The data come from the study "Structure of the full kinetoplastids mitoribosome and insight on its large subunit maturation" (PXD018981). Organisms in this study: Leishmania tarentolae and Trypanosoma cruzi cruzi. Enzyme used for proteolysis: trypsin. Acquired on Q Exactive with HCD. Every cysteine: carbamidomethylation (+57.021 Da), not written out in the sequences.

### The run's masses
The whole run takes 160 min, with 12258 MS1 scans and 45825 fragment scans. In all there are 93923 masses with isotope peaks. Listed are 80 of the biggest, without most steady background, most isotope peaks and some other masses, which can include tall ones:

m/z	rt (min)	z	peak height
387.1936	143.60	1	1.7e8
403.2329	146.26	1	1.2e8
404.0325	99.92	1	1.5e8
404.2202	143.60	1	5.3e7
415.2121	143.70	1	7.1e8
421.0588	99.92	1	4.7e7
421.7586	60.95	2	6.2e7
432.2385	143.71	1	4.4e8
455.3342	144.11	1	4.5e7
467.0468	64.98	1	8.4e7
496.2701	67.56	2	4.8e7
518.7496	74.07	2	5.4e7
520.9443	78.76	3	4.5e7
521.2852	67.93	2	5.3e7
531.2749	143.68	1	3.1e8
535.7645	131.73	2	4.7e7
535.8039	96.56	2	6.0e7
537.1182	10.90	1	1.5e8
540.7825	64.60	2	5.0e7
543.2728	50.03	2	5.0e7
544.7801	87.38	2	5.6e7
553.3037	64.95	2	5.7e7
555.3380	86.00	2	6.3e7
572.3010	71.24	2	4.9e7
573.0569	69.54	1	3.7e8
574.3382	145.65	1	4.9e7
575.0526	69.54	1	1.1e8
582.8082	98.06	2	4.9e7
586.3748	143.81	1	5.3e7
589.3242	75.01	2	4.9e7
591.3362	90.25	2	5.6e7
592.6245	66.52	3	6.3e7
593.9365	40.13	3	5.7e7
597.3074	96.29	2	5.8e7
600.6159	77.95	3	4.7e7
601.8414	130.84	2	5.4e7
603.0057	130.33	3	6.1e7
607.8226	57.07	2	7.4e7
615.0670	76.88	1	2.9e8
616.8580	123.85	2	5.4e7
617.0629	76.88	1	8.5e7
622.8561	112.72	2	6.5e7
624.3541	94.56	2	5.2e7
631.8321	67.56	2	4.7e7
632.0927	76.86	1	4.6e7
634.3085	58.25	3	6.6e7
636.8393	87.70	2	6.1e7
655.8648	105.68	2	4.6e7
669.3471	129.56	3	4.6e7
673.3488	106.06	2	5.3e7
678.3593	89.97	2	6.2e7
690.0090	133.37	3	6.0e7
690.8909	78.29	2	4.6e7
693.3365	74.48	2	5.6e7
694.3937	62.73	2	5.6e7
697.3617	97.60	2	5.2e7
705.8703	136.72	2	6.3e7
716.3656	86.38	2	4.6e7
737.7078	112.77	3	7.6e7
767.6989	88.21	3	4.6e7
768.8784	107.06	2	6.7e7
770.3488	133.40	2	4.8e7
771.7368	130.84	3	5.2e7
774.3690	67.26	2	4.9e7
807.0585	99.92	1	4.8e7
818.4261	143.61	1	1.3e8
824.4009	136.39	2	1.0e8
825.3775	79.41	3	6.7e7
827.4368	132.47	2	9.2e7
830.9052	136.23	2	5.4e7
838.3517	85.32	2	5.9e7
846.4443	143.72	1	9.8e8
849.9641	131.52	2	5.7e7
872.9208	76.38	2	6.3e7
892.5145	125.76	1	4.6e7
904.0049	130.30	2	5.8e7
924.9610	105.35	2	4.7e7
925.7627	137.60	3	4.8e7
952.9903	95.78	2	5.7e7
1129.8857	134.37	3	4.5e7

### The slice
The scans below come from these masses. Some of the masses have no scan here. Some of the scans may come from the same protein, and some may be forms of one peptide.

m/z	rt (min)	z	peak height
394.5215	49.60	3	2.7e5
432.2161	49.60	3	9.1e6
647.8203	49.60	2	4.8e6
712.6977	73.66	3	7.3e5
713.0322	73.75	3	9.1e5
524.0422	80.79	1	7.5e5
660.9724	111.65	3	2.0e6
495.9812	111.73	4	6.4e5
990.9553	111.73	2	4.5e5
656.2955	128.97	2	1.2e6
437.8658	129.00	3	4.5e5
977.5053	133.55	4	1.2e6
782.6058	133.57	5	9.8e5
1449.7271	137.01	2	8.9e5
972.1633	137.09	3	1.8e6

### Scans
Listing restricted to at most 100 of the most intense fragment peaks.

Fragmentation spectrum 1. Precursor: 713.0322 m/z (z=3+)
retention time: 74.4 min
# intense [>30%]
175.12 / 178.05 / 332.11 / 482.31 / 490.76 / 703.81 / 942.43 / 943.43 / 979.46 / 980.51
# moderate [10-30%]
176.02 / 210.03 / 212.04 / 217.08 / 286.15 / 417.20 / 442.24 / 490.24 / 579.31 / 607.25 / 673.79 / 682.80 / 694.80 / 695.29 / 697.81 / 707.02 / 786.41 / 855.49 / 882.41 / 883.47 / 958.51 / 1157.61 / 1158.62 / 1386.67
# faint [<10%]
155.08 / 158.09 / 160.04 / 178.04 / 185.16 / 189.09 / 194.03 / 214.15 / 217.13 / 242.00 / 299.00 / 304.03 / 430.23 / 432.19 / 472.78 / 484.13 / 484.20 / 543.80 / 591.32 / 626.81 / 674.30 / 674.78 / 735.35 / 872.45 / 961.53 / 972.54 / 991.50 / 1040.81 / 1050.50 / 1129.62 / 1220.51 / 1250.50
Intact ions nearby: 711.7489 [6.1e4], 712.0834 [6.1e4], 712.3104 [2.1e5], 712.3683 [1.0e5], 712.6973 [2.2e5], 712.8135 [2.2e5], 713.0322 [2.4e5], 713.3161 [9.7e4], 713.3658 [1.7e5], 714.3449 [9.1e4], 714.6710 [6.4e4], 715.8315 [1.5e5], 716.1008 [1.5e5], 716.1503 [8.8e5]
Best match: GPTHGRVPGINAPFKGEMDR as its M+1 isotope
Reliability: almost certain
Source protein: Enoyl-CoA hydratase/isomerase domain-containing protein (LtaPh_3633800, A0A640KUU3)
Fragment matches: 155.08 = b2; 158.09 = y1-NH3; 175.12 = y1; 430.23 = b9 2+; 490.24 = y8 2+; 543.80 = b11 2+; 579.31 = b12 2+; 607.25 = y5; 707.02 = p-NH3 3+; 735.35 = y6; 872.45 = y16 2+; 882.41 = y7; 972.54 = b10; 979.46 = y8; 991.50 = y18 2+; 1050.50 = y9; 1129.62 = a12; 1157.61 = b12; 1158.62 = b12 13C

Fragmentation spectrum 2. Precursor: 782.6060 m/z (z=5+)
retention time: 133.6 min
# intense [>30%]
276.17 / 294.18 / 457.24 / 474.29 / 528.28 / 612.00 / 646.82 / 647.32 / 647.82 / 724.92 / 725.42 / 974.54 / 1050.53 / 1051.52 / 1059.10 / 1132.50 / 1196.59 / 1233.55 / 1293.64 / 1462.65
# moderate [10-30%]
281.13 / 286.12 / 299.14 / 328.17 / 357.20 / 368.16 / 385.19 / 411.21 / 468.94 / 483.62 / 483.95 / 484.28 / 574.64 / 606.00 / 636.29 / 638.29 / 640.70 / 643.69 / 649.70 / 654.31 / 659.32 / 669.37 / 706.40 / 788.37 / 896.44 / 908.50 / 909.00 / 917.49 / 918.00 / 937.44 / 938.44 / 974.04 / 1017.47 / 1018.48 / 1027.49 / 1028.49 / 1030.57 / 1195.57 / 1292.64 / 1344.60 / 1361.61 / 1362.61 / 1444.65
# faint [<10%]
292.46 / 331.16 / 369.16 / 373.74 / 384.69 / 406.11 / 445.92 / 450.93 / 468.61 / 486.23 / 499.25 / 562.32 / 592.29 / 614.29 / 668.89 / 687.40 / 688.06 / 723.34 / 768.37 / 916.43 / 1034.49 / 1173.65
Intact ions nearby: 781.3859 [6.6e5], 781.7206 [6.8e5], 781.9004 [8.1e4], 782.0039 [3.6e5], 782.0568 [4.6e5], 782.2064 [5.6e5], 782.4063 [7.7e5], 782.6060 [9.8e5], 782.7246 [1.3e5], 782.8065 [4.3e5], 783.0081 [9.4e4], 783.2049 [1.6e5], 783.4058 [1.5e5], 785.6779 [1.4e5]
Best match: RRPGEGDIKLNVIPSNSLLGPMVTQTDTQEMAYFK as its M+3 isotope
Reliability: almost certain
Source protein: Enoyl-CoA hydratase/isomerase domain-containing protein (LtaPh_3633800, A0A640KUU3)
Fragment matches: 281.13 = PSN-H2O internal; 286.12 = GPM internal; 294.18 = y2; 299.14 = PSN internal; 328.17 = PMV internal; 331.16 = TQT internal; 384.69 = b7 2+; 385.19 = GPMV internal; 445.92 = b12 3+; 457.24 = y3; 483.62 = b13 3+; 483.95 = b13 3+ 13C; 484.28 = b13 3+ 13C2; 499.25 = PSNSL internal; 528.28 = y4; 612.00 = b17 3+; 649.70 = b18 3+; 659.32 = y5; 687.40 = b19 3+; 706.40 = b20 3+; 724.92 = b13 2+; 725.42 = b13 2+ 13C; 768.37 = b7; 788.37 = y6; 908.50 = b17-H2O 2+; 909.00 = b17-NH3 2+; 916.43 = y7; 917.49 = b17 2+; 974.04 = b18 2+; 974.54 = b18 2+ 13C; 1017.47 = y8; 1018.48 = y8 13C; 1028.49 = y18-NH3 2+; 1030.57 = b19 2+; 1059.10 = b20 2+; 1132.50 = y9; 1233.55 = y10; 1344.60 = y11-NH3; 1361.61 = y11; 1362.61 = y11 13C; 1444.65 = y12-H2O; 1462.65 = y12

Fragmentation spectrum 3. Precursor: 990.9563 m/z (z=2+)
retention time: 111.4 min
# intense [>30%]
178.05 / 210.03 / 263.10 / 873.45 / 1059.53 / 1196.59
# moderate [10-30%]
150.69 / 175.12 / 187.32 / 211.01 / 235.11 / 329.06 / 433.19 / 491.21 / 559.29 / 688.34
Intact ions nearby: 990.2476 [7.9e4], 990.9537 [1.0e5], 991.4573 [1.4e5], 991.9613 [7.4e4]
Best match: DFIDYMHWGKEQGQAR
Reliability: almost certain
Source protein: Enoyl-CoA hydratase/isomerase domain-containing protein (LtaPh_3633800, A0A640KUU3)
Fragment matches: 175.12 = y1; 235.11 = a2; 263.10 = b2; 491.21 = b4; 559.29 = y5; 688.34 = y6; 873.45 = y8; 1059.53 = y9; 1196.59 = y10

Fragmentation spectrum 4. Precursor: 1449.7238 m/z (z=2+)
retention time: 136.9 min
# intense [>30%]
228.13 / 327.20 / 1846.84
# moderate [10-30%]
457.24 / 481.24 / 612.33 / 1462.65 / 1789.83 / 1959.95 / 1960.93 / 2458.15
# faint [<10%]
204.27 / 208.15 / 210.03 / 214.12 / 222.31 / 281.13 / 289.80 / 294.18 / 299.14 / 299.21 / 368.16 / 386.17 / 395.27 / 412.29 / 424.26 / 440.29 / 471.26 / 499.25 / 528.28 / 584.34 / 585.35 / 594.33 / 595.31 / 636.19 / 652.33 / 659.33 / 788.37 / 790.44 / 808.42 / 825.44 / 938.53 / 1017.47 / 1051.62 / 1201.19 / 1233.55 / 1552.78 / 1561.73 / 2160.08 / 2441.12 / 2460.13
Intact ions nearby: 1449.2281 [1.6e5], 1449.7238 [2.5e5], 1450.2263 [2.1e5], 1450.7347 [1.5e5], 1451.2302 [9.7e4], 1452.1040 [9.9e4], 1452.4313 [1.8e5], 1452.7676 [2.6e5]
Best match: LNVIPSNSLLGPMVTQTDTQEMAYFK as its M+1 isotope
Reliability: almost certain
Source protein: Enoyl-CoA hydratase/isomerase domain-containing protein (LtaPh_3633800, A0A640KUU3)
Fragment matches: 214.12 = NV internal; 228.13 = b2; 281.13 = PSN-H2O internal; 294.18 = y2; 299.14 = PSN internal; 299.21 = a3; 327.20 = b3; 386.17 = PSNS internal; 412.29 = a4; 440.29 = b4; 457.24 = y3; 499.25 = PSNSL internal; 528.28 = y4; 612.33 = PSNSLL internal; 659.33 = y5; 788.37 = y6; 808.42 = b8-NH3; 825.44 = b8; 938.53 = b9; 1017.47 = y8; 1051.62 = b10; 1233.55 = y10; 1462.65 = y12; 1561.73 = y13; 1789.83 = y15; 1846.84 = y16; 1959.95 = y17; 2441.12 = y22-NH3; 2458.15 = y22

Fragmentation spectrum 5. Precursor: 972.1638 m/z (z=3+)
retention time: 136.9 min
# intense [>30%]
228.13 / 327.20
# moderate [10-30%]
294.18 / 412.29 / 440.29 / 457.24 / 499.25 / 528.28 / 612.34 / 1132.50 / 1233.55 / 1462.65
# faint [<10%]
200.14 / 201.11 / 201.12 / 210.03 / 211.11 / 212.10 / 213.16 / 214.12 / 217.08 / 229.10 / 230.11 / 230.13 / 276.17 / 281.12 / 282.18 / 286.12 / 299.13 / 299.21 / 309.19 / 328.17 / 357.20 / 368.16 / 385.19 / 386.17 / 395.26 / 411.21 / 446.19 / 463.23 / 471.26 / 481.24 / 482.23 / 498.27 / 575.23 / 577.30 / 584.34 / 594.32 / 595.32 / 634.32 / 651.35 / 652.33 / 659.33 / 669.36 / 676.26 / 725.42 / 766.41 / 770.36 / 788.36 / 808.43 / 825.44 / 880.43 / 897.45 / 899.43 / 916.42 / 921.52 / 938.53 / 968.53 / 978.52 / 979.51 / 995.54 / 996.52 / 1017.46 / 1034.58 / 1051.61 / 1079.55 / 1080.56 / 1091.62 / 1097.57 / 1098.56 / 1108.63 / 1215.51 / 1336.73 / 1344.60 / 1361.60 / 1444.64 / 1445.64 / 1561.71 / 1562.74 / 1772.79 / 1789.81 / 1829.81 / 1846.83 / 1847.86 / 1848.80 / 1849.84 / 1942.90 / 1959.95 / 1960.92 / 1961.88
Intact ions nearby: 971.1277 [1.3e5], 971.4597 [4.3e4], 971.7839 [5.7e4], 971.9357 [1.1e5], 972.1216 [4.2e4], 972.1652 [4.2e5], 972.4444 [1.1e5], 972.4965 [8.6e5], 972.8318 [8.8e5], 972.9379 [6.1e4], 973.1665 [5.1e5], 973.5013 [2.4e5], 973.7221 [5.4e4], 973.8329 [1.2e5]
Best match: LNVIPSNSLLGPM[Oxidation]VTQTDTQEMAYFK as its M+1 isotope
Reliability: highly likely
Source protein: Enoyl-CoA hydratase/isomerase domain-containing protein (LtaPh_3633800, A0A640KUU3)
Fragment matches: 200.14 = a2; 201.12 = SL internal; 211.11 = b2-NH3; 212.10 = TQ-H2O internal; 213.16 = VI internal; 214.12 = NV internal; 217.08 = TD internal; 228.13 = b2; 230.11 = TQ internal; 276.17 = y2-H2O; 281.12 = PSN-H2O internal; 294.18 = y2; 299.13 = PSN internal; 299.21 = a3; 309.19 = b3-H2O; 327.20 = b3; 386.17 = PSNS internal; 412.29 = a4; 440.29 = b4; 446.19 = TQTD internal; 457.24 = y3; 499.25 = PSNSL internal; 528.28 = y4; 612.34 = PSNSLL internal; 659.33 = y5; 770.36 = y6-H2O; 788.36 = y6; 825.44 = b8; 916.42 = y7; 938.53 = b9; 1017.46 = y8; 1034.58 = b10-NH3; 1051.61 = b10; 1091.62 = b11-NH3; 1108.63 = b11; 1132.50 = y9; 1233.55 = y10; 1361.60 = y11; 1444.64 = y12-H2O; 1445.64 = y12-H2O 13C; 1462.65 = y12; 1561.71 = y13

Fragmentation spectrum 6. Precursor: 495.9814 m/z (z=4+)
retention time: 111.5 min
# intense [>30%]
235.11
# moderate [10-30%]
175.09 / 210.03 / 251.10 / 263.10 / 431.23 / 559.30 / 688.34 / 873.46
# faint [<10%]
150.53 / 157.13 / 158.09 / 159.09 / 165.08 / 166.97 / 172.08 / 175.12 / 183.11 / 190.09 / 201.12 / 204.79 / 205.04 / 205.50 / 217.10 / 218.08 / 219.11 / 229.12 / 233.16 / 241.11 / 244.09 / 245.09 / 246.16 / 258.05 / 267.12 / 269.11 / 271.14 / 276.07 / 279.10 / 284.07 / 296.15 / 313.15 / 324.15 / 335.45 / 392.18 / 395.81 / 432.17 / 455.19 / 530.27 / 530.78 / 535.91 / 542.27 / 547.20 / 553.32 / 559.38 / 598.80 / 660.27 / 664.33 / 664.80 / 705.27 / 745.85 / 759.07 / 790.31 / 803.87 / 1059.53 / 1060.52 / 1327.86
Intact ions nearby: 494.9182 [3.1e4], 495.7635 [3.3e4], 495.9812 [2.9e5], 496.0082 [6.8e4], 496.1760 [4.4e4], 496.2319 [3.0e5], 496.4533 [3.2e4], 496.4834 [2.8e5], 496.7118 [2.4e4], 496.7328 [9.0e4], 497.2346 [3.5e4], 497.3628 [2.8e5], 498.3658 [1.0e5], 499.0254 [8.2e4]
The same neutral mass as scan 3, in a different charge state and at about the same time. Recurring here: that scan's b2, y1, y5, y6, y8 and y9.
Best match: DFIDYMHWGKEQGQAR
Reliability: almost certain
Source protein: Enoyl-CoA hydratase/isomerase domain-containing protein (LtaPh_3633800, A0A640KUU3)
Fragment matches: 158.09 = y1-NH3; 159.09 = imm W; 175.12 = y1; 201.12 = ID-CO internal; 229.12 = ID internal; 235.11 = a2; 241.11 = MH-CO internal; 245.09 = b2-H2O; 246.16 = y2; 251.10 = DY-CO internal; 263.10 = b2; 269.11 = MH internal; 279.10 = DY internal; 296.15 = HW-CO internal; 324.15 = HW internal; 392.18 = IDY internal; 431.23 = y4; 432.17 = YMH internal; 455.19 = MHW internal; 530.27 = y9 2+; 535.91 = y13 3+; 542.27 = y5-NH3; 547.20 = DYMH internal; 559.30 = y5; 598.80 = y10 2+; 664.33 = y11 2+; 688.34 = y6; 745.85 = y12 2+; 873.46 = y8; 1059.53 = y9

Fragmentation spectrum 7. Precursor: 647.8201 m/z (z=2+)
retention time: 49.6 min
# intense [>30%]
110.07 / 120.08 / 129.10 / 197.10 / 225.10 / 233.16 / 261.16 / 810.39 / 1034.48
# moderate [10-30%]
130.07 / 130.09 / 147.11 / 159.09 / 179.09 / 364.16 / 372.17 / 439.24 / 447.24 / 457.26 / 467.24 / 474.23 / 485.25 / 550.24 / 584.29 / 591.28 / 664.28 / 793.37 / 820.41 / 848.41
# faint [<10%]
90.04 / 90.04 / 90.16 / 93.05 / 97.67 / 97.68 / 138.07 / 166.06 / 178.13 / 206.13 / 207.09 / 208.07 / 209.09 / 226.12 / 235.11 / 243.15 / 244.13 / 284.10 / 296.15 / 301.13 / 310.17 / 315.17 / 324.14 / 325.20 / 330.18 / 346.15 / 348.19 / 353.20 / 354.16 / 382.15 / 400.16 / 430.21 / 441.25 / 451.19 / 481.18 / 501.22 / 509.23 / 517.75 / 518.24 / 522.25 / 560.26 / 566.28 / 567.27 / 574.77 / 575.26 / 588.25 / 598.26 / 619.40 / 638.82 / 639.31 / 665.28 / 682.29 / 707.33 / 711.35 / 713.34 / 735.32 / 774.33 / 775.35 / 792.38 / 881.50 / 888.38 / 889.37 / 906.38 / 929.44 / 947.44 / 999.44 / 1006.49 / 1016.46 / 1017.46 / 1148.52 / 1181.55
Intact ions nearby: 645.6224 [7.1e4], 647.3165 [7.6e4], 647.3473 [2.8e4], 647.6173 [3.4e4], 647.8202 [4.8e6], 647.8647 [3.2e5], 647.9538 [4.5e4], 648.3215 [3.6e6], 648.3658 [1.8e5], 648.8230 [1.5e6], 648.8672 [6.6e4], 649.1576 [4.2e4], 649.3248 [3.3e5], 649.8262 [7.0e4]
Best match: IFSHPEHWNK
Reliability: almost certain
Source protein: Enoyl-CoA hydratase/isomerase domain-containing protein (LtaPh_3633800, A0A640KUU3)
Fragment matches: 110.07 = imm H; 120.08 = imm F; 129.10 = y1-H2O; 130.09 = y1-NH3; 147.11 = y1; 159.09 = imm W; 197.10 = SH-CO internal; 207.09 = SH-H2O internal; 225.10 = SH internal; 233.16 = a2; 235.11 = FS internal; 243.15 = b2-H2O; 244.13 = y2-NH3; 261.16 = b2; 296.15 = HW-CO internal; 301.13 = WN internal; 324.14 = HW internal; 330.18 = b3-H2O; 346.15 = HPE-H2O internal; 348.19 = b3; 354.16 = FSH-H2O internal; 364.16 = HPE internal; 372.17 = FSH internal; 430.21 = y3-NH3; 447.24 = y3; 451.19 = SHPE internal; 457.26 = a4; 467.24 = b4-H2O; 474.23 = y7 2+; 485.25 = b4; 501.22 = HPEH internal; 509.23 = y8-NH3 2+; 517.75 = b8 2+; 550.24 = PEHW internal; 566.28 = y4-H2O; 567.27 = y4-NH3; 574.77 = b9 2+; 584.29 = y4; 591.28 = y9 2+; 638.82 = p-H2O 2+; 639.31 = p-NH3 2+; 664.28 = PEHWN internal; 711.35 = b6; 713.34 = y5; 792.38 = y6-H2O; 793.37 = y6-NH3; 810.39 = y6; 820.41 = a7; 848.41 = b7; 929.44 = y7-H2O; 947.44 = y7; 1006.49 = a8; 1017.46 = y8-NH3; 1034.48 = b8; 1148.52 = b9; 1181.55 = y9

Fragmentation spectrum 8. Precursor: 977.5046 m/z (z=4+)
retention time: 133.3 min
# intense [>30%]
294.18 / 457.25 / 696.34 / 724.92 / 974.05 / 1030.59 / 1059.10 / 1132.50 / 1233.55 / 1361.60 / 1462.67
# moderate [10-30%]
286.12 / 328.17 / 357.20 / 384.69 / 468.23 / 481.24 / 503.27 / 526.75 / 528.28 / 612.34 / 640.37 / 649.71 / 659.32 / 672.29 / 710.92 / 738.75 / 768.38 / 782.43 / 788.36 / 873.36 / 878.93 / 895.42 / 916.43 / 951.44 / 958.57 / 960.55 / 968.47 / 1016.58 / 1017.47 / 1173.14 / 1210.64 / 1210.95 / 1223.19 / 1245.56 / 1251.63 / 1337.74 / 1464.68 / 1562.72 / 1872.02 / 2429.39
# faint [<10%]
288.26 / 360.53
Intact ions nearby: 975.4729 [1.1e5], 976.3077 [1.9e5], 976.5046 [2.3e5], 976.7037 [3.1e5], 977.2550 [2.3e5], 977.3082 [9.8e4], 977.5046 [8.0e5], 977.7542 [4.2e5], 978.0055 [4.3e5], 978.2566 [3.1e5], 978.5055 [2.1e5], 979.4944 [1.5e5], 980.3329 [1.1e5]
Best match: RRPGEGDIKLNVIPSNSLLGPMVTQTDTQEMAYFK as its M+1 isotope
Reliability: almost certain
Source protein: Enoyl-CoA hydratase/isomerase domain-containing protein (LtaPh_3633800, A0A640KUU3)
Fragment matches: 286.12 = GPM internal; 294.18 = y2; 328.17 = PMV internal; 384.69 = b7 2+; 457.25 = y3; 528.28 = y4; 612.34 = PSNSLL internal; 649.71 = b18 3+; 659.32 = y5; 672.29 = y11-H2O 2+; 724.92 = b13 2+; 738.75 = b21 3+; 768.38 = b7; 782.43 = b22 3+; 788.36 = y6; 895.42 = y15 2+; 916.43 = y7; 974.05 = b18 2+; 1017.47 = y8; 1030.59 = b19 2+; 1059.10 = b20 2+; 1132.50 = y9; 1173.14 = b22 2+; 1233.55 = y10; 1361.60 = y11; 1462.67 = y12

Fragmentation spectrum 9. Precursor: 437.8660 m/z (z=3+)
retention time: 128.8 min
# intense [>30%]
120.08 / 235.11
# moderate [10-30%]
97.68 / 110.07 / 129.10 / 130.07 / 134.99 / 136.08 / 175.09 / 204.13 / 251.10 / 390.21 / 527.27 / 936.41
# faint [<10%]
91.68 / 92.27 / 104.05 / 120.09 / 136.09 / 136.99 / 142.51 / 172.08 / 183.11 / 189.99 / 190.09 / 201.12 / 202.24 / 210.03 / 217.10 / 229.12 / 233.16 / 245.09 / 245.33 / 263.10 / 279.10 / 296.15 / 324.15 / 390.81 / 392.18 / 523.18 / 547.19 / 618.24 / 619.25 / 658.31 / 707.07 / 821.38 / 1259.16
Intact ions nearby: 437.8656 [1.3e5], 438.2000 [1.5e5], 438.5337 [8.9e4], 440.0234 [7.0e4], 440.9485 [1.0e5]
Compared with scan 6, this peptide measures about 669.32 Da lighter. Shared peaks include scan 6's b2. Moved by the same mass: that scan's y8 to 204.13 (y2 here), y9 to 390.21 (y3 here).
Best match: DFIDYMHWGK
Reliability: almost certain
Source protein: Enoyl-CoA hydratase/isomerase domain-containing protein (LtaPh_3633800, A0A640KUU3)
Fragment matches: 104.05 = imm M; 110.07 = imm H; 120.08 = imm F; 129.10 = y1-H2O; 136.08 = imm Y; 201.12 = ID-CO internal; 204.13 = y2; 229.12 = ID internal; 235.11 = a2; 245.09 = b2-H2O; 251.10 = DY-CO internal; 263.10 = b2; 279.10 = DY internal; 296.15 = HW-CO internal; 324.15 = HW internal; 390.21 = y3; 527.27 = y4; 658.31 = y5; 821.38 = y6; 936.41 = y7

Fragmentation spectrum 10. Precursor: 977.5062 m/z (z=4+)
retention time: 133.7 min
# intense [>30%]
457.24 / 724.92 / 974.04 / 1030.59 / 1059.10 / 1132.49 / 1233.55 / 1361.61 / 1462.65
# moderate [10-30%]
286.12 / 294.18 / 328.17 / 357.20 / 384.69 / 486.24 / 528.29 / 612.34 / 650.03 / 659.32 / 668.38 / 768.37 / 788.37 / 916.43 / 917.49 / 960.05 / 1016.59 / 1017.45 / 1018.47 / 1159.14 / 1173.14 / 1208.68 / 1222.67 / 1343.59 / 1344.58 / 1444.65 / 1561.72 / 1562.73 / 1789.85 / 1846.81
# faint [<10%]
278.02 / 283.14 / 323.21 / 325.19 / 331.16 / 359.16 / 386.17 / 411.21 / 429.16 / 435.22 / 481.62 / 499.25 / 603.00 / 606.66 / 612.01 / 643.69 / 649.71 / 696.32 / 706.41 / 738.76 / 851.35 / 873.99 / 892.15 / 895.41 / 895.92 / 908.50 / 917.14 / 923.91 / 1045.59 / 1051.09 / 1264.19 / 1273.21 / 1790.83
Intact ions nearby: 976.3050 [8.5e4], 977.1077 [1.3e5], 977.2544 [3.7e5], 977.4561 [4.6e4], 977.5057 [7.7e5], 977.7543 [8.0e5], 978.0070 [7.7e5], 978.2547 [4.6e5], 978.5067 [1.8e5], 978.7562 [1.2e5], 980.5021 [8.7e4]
Best match: RRPGEGDIKLNVIPSNSLLGPMVTQTDTQEMAYFK as its M+1 isotope
Reliability: almost certain
Source protein: Enoyl-CoA hydratase/isomerase domain-containing protein (LtaPh_3633800, A0A640KUU3)
Fragment matches: 286.12 = GPM internal; 294.18 = y2; 328.17 = PMV internal; 331.16 = TQT internal; 359.16 = TQE internal; 384.69 = b7 2+; 386.17 = y6-NH3 2+; 457.24 = y3; 499.25 = PSNSL internal; 528.29 = y4; 612.01 = b17 3+; 612.34 = PSNSLL internal; 649.71 = b18 3+; 659.32 = y5; 668.38 = b12 2+; 706.41 = b20 3+; 724.92 = b13 2+; 738.76 = b21 3+; 768.37 = b7; 788.37 = y6; 873.99 = b16 2+; 895.41 = y15 2+; 895.92 = y15 2+ 13C; 908.50 = b17-H2O 2+; 916.43 = y7; 917.49 = b17 2+; 923.91 = y16 2+; 974.04 = b18 2+; 1030.59 = b19 2+; 1059.10 = b20 2+; 1132.49 = y9; 1173.14 = b22 2+; 1222.67 = b23 2+; 1233.55 = y10; 1264.19 = b24-H2O 2+; 1273.21 = b24 2+; 1343.59 = y11-H2O; 1344.58 = y11-NH3; 1361.61 = y11; 1444.65 = y12-H2O; 1462.65 = y12; 1561.72 = y13; 1562.73 = y13 13C; 1789.85 = y15; 1846.81 = y16

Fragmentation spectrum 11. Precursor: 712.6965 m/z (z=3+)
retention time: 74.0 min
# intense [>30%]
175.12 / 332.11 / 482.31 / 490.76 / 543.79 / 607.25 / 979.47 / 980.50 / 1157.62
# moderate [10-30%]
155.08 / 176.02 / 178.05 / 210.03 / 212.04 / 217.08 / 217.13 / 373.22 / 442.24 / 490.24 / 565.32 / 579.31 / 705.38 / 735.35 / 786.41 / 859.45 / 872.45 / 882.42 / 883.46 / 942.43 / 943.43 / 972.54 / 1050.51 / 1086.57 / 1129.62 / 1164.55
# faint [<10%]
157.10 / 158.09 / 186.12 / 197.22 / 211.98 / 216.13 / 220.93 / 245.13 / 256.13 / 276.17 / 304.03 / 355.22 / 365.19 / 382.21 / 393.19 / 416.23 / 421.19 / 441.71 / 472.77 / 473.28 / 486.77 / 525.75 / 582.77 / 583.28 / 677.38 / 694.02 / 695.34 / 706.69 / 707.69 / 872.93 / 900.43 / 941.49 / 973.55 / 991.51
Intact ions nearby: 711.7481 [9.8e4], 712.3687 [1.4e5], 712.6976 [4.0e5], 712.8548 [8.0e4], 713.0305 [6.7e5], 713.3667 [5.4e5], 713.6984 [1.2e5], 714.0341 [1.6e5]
Best match: GPTHGRVPGINAPFKGEMDR
Reliability: almost certain
Source protein: Enoyl-CoA hydratase/isomerase domain-containing protein (LtaPh_3633800, A0A640KUU3)
Fragment matches: 155.08 = b2; 158.09 = y1-NH3; 175.12 = y1; 186.12 = KG internal; 217.13 = PF-CO internal; 245.13 = PF internal; 256.13 = b3; 276.17 = FK internal; 365.19 = a4; 373.22 = PFK internal; 382.21 = PGIN internal; 393.19 = b4; 421.19 = y3; 441.71 = y7 2+; 486.77 = b10 2+; 490.24 = y8 2+; 525.75 = y9 2+; 543.79 = b11 2+; 579.31 = b12 2+; 582.77 = y10 2+; 607.25 = y5; 677.38 = a7; 705.38 = b7; 706.69 = p-H2O 3+; 735.35 = y6; 859.45 = b9; 872.45 = y16 2+; 882.42 = y7; 972.54 = b10; 979.47 = y8; 991.51 = y18 2+; 1050.51 = y9; 1086.57 = b11; 1129.62 = a12; 1157.62 = b12; 1164.55 = y10

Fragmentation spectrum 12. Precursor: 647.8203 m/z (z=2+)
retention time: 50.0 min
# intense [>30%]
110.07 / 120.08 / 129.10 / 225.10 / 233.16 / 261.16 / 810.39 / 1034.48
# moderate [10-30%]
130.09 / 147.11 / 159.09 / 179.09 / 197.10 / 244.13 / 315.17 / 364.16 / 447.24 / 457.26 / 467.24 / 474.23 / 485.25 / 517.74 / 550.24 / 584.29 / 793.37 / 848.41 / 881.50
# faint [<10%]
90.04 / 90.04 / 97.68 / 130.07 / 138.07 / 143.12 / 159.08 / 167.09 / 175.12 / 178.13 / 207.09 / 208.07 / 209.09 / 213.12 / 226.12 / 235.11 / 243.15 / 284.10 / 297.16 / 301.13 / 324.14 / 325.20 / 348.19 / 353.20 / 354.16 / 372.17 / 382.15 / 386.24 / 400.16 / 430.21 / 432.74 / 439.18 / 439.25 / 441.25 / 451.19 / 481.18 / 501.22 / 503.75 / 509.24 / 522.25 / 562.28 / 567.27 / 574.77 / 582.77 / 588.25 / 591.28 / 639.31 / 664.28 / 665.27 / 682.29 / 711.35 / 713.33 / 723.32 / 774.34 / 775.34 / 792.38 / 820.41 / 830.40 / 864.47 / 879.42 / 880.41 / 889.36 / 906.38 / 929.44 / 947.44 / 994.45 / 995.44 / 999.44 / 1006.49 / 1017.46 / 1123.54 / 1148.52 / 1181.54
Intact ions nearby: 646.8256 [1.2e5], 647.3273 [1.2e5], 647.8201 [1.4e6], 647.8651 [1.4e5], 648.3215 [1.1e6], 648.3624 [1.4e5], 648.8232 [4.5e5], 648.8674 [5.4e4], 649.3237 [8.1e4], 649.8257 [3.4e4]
Same precursor as scan 7 and at about the same time. Recurring here: that scan's y3, y4, y5, y6, y7, y7 2+, y9 and y9 2+.
Best match: IFSHPEHWNK
Reliability: almost certain
Source protein: Enoyl-CoA hydratase/isomerase domain-containing protein (LtaPh_3633800, A0A640KUU3)
Fragment matches: 110.07 = imm H; 120.08 = imm F; 129.10 = y1-H2O; 130.09 = y1-NH3; 147.11 = y1; 159.09 = imm W; 197.10 = SH-CO internal; 207.09 = SH-H2O internal; 225.10 = SH internal; 233.16 = a2; 235.11 = FS internal; 243.15 = b2-H2O; 244.13 = y2-NH3; 261.16 = b2; 301.13 = WN internal; 324.14 = HW internal; 348.19 = b3; 354.16 = FSH-H2O internal; 364.16 = HPE internal; 372.17 = FSH internal; 430.21 = y3-NH3; 447.24 = y3; 451.19 = SHPE internal; 457.26 = a4; 467.24 = b4-H2O; 474.23 = y7 2+; 485.25 = b4; 501.22 = HPEH internal; 517.74 = b8 2+; 550.24 = PEHW internal; 567.27 = y4-NH3; 574.77 = b9 2+; 582.77 = y9-NH3 2+; 584.29 = y4; 591.28 = y9 2+; 639.31 = p-NH3 2+; 664.28 = PEHWN internal; 711.35 = b6; 713.33 = y5; 792.38 = y6-H2O; 793.37 = y6-NH3; 810.39 = y6; 820.41 = a7; 830.40 = b7-H2O; 848.41 = b7; 929.44 = y7-H2O; 947.44 = y7; 1006.49 = a8; 1017.46 = y8-NH3; 1034.48 = b8; 1148.52 = b9; 1181.54 = y9

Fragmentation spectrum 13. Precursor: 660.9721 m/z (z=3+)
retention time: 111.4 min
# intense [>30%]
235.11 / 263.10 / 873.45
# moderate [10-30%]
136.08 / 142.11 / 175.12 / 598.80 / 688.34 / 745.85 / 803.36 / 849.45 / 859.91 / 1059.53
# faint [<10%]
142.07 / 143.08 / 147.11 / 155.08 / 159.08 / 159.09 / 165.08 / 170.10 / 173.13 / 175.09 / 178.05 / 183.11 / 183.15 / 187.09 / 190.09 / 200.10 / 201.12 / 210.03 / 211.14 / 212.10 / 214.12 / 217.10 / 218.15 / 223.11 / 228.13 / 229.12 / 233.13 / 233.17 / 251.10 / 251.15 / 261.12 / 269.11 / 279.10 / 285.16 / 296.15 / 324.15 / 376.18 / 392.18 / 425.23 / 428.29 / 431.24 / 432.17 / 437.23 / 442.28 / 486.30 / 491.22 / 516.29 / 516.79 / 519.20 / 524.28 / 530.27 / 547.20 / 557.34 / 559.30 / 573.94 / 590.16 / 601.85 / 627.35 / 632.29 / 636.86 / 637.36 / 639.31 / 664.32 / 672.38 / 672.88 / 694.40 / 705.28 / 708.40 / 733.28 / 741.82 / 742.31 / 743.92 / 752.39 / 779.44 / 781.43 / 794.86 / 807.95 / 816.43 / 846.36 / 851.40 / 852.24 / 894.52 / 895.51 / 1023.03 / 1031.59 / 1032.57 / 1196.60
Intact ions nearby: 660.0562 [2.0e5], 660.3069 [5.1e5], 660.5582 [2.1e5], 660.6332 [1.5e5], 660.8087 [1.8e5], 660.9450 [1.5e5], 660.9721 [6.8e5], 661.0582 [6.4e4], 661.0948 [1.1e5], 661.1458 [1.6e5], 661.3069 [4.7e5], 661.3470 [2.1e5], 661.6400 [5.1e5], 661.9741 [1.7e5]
Same neutral mass as scan 6, at another charge and at about the same time. The peaks in common include scan 6's y5, y6, y8, y9, y9 2+, y10 2+, y11 2+ and y12 2+.
Best match: DFIDYMHWGKEQGQAR
Reliability: almost certain
Source protein: Enoyl-CoA hydratase/isomerase domain-containing protein (LtaPh_3633800, A0A640KUU3)
Fragment matches: 136.08 = imm Y; 159.09 = imm W; 175.12 = y1; 200.10 = QA internal; 201.12 = ID-CO internal; 229.12 = ID internal; 235.11 = a2; 251.10 = DY-CO internal; 263.10 = b2; 269.11 = MH internal; 279.10 = DY internal; 296.15 = HW-CO internal; 324.15 = HW internal; 376.18 = b3; 392.18 = IDY internal; 431.24 = y4; 432.17 = YMH internal; 437.23 = y8 2+; 491.22 = b4; 530.27 = y9 2+; 547.20 = DYMH internal; 559.30 = y5; 598.80 = y10 2+; 664.32 = y11 2+; 688.34 = y6; 745.85 = y12 2+; 794.86 = y13-NH3 2+; 803.36 = y13 2+; 816.43 = y7; 851.40 = y14-NH3 2+; 859.91 = y14 2+; 873.45 = y8; 1059.53 = y9; 1196.60 = y10

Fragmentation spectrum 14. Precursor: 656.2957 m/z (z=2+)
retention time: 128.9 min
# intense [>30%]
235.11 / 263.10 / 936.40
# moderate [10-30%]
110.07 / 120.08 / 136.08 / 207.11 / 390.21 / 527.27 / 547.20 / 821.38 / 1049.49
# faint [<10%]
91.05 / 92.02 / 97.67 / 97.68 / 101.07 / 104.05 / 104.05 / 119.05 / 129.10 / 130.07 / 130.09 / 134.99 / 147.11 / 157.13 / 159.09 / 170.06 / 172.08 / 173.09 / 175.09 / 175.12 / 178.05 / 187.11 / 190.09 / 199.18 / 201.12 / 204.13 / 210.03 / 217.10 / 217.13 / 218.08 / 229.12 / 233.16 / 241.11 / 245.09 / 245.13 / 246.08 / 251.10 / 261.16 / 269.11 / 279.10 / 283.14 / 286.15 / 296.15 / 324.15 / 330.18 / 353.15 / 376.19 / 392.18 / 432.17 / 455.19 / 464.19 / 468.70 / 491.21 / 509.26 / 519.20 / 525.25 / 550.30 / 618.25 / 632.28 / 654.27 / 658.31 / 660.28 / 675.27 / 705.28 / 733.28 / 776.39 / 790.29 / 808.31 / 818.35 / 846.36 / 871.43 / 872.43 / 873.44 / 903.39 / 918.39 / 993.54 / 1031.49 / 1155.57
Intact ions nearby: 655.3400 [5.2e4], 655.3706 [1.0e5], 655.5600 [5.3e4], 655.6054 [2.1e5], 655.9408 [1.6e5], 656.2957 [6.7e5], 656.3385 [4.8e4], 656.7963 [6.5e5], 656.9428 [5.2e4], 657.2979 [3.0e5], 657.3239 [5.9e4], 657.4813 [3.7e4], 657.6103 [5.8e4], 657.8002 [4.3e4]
Same neutral mass as scan 9, at another charge and at about the same time. Shared peaks include scan 9's b2, y2, y3, y4, y5, y6 and y7.
Best match: DFIDYMHWGK
Reliability: almost certain
Source protein: Enoyl-CoA hydratase/isomerase domain-containing protein (LtaPh_3633800, A0A640KUU3)
Fragment matches: 104.05 = imm M; 110.07 = imm H; 120.08 = imm F; 129.10 = y1-H2O; 130.09 = y1-NH3; 136.08 = imm Y; 147.11 = y1; 159.09 = imm W; 187.11 = y2-NH3; 201.12 = ID-CO internal; 204.13 = y2; 229.12 = ID internal; 233.16 = FI-CO internal; 235.11 = a2; 241.11 = MH-CO internal; 245.09 = b2-H2O; 251.10 = DY-CO internal; 261.16 = FI internal; 263.10 = b2; 269.11 = MH internal; 279.10 = DY internal; 296.15 = HW-CO internal; 324.15 = HW internal; 376.19 = b3; 390.21 = y3; 392.18 = IDY internal; 432.17 = YMH internal; 455.19 = MHW internal; 468.70 = y7 2+; 491.21 = b4; 509.26 = y4-H2O; 525.25 = y8 2+; 527.27 = y4; 547.20 = DYMH internal; 618.25 = YMHW internal; 654.27 = b5; 658.31 = y5; 821.38 = y6; 918.39 = y7-H2O; 936.40 = y7; 1049.49 = y8

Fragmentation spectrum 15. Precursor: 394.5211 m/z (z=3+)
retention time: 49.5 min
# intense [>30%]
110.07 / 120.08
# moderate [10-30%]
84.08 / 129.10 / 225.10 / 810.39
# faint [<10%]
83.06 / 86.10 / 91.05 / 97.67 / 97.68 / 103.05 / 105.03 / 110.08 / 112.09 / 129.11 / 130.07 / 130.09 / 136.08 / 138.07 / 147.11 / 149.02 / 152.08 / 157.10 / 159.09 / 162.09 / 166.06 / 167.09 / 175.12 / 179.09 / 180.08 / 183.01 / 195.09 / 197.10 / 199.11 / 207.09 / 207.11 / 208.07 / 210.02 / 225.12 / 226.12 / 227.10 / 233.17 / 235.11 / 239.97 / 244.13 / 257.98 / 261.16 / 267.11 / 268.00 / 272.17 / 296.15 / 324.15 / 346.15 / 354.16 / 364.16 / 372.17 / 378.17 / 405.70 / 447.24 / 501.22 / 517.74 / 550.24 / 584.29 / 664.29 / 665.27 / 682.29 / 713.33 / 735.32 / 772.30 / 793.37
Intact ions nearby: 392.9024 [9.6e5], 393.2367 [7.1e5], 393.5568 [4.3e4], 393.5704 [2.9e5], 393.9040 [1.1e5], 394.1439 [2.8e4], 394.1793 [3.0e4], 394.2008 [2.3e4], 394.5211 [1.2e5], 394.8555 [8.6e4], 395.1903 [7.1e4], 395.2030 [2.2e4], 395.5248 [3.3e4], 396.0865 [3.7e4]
Relative to scan 7, this peptide measures about 113.08 Da lighter. The two peak together, so the shorter may have broken off the longer in the ion source. Shared peaks include scan 7's y1, y3, y4, y5 and y6. Moved by the same mass: that scan's b3 to 235.11 (b2 here), b4 to 372.17 (b3 here), b7 to 735.32 (b6 here).
Best match: FSHPEHWNK
Reliability: almost certain
Source protein: Enoyl-CoA hydratase/isomerase domain-containing protein (LtaPh_3633800, A0A640KUU3)
Fragment matches: 84.08 = imm K-NH3; 110.07 = imm H; 120.08 = imm F; 129.10 = y1-H2O; 130.09 = y1-NH3; 147.11 = y1; 159.09 = imm W; 197.10 = SH-CO internal; 199.11 = PE-CO internal; 207.09 = SH-H2O internal; 207.11 = a2; 225.10 = SH internal; 227.10 = PE internal; 235.11 = b2; 244.13 = y2-NH3; 261.16 = y2; 267.11 = EH internal; 296.15 = HW-CO internal; 324.15 = HW internal; 346.15 = HPE-H2O internal; 354.16 = b3-H2O; 364.16 = HPE internal; 372.17 = b3; 405.70 = y6 2+; 447.24 = y3; 501.22 = HPEH internal; 517.74 = y8 2+; 550.24 = PEHW internal; 584.29 = y4; 664.29 = PEHWN internal; 713.33 = y5; 735.32 = b6; 793.37 = y6-NH3; 810.39 = y6

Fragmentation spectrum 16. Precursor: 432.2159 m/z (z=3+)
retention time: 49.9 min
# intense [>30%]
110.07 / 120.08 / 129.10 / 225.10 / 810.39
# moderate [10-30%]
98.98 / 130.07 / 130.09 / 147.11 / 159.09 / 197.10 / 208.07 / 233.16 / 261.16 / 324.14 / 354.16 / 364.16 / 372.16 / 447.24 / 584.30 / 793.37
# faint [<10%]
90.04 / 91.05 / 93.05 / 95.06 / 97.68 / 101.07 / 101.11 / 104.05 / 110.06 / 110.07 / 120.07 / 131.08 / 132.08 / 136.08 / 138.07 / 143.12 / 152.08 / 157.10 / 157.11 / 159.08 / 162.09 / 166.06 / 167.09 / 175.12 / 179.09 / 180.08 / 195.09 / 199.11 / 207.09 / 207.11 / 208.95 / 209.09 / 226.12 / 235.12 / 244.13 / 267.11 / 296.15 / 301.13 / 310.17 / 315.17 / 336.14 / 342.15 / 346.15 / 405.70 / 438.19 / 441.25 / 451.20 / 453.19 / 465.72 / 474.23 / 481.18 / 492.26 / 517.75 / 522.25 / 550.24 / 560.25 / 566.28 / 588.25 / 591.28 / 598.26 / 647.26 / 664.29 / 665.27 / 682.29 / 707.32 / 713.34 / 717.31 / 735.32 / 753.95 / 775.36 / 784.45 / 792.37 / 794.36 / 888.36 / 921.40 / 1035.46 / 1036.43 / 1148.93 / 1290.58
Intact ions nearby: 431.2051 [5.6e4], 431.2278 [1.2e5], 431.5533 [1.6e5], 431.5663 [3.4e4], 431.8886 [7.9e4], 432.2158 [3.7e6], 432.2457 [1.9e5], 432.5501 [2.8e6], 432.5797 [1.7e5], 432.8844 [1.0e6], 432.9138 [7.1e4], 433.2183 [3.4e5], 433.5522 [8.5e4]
The same neutral mass as scan 12, in a different charge state and at about the same time. Shared peaks include that scan's b8 2+, y1, y3, y4, y5, y6, y7 2+ and y9 2+.
Best match: IFSHPEHWNK
Reliability: almost certain
Source protein: Enoyl-CoA hydratase/isomerase domain-containing protein (LtaPh_3633800, A0A640KUU3)
Fragment matches: 101.11 = imm K; 110.07 = imm H; 120.08 = imm F; 129.10 = y1-H2O; 130.09 = y1-NH3; 131.08 = y2 2+; 147.11 = y1; 159.09 = imm W; 197.10 = SH-CO internal; 207.09 = SH-H2O internal; 225.10 = SH internal; 233.16 = a2; 235.12 = HP internal; 244.13 = y2-NH3; 261.16 = b2; 267.11 = EH internal; 296.15 = HW-CO internal; 301.13 = WN internal; 324.14 = HW internal; 346.15 = HPE-H2O internal; 354.16 = FSH-H2O internal; 364.16 = HPE internal; 372.16 = FSH internal; 405.70 = y6 2+; 438.19 = HWN internal; 447.24 = y3; 451.20 = SHPE internal; 453.19 = EHW internal; 465.72 = y7-NH3 2+; 474.23 = y7 2+; 517.75 = b8 2+; 550.24 = PEHW internal; 584.30 = y4; 591.28 = y9 2+; 664.29 = PEHWN internal; 713.34 = y5; 792.37 = y6-H2O; 793.37 = y6-NH3; 810.39 = y6

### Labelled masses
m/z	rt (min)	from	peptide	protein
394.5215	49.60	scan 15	FSHPEHWNK	Enoyl-CoA hydratase/isomerase domain-containing protein (A0A640KUU3)
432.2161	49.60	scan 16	IFSHPEHWNK	Enoyl-CoA hydratase/isomerase domain-containing protein (A0A640KUU3)
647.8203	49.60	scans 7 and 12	IFSHPEHWNK	Enoyl-CoA hydratase/isomerase domain-containing protein (A0A640KUU3)
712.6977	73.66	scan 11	GPTHGRVPGINAPFKGEMDR	Enoyl-CoA hydratase/isomerase domain-containing protein (A0A640KUU3)
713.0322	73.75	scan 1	GPTHGRVPGINAPFKGEMDR as its M+1 isotope	Enoyl-CoA hydratase/isomerase domain-containing protein (A0A640KUU3)
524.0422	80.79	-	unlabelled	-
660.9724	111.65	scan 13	DFIDYMHWGKEQGQAR	Enoyl-CoA hydratase/isomerase domain-containing protein (A0A640KUU3)
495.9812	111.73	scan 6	DFIDYMHWGKEQGQAR	Enoyl-CoA hydratase/isomerase domain-containing protein (A0A640KUU3)
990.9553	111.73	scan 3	DFIDYMHWGKEQGQAR	Enoyl-CoA hydratase/isomerase domain-containing protein (A0A640KUU3)
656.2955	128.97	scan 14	DFIDYMHWGK	Enoyl-CoA hydratase/isomerase domain-containing protein (A0A640KUU3)
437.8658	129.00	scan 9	DFIDYMHWGK	Enoyl-CoA hydratase/isomerase domain-containing protein (A0A640KUU3)
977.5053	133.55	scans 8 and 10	RRPGEGDIKLNVIPSNSLLGPMVTQTDTQEMAYFK as its M+1 isotope	Enoyl-CoA hydratase/isomerase domain-containing protein (A0A640KUU3)
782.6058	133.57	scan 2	RRPGEGDIKLNVIPSNSLLGPMVTQTDTQEMAYFK as its M+3 isotope	Enoyl-CoA hydratase/isomerase domain-containing protein (A0A640KUU3)
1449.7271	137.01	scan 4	LNVIPSNSLLGPMVTQTDTQEMAYFK as its M+1 isotope	Enoyl-CoA hydratase/isomerase domain-containing protein (A0A640KUU3)
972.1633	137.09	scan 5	LNVIPSNSLLGPM[Oxidation]VTQTDTQEMAYFK as its M+1 isotope	Enoyl-CoA hydratase/isomerase domain-containing protein (A0A640KUU3)

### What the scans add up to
- Scans 1, 2, 3, 4, 5, 6, 7, 8, 9, 10, 11, 12, 13, 14, 15 and 16: 7 peptides of Enoyl-CoA hydratase/isomerase domain-containing protein (LtaPh_3633800, A0A640KUU3). These scans cover residues 87-102, 154-163, 168-202 and 207-226 of its 1170 residues.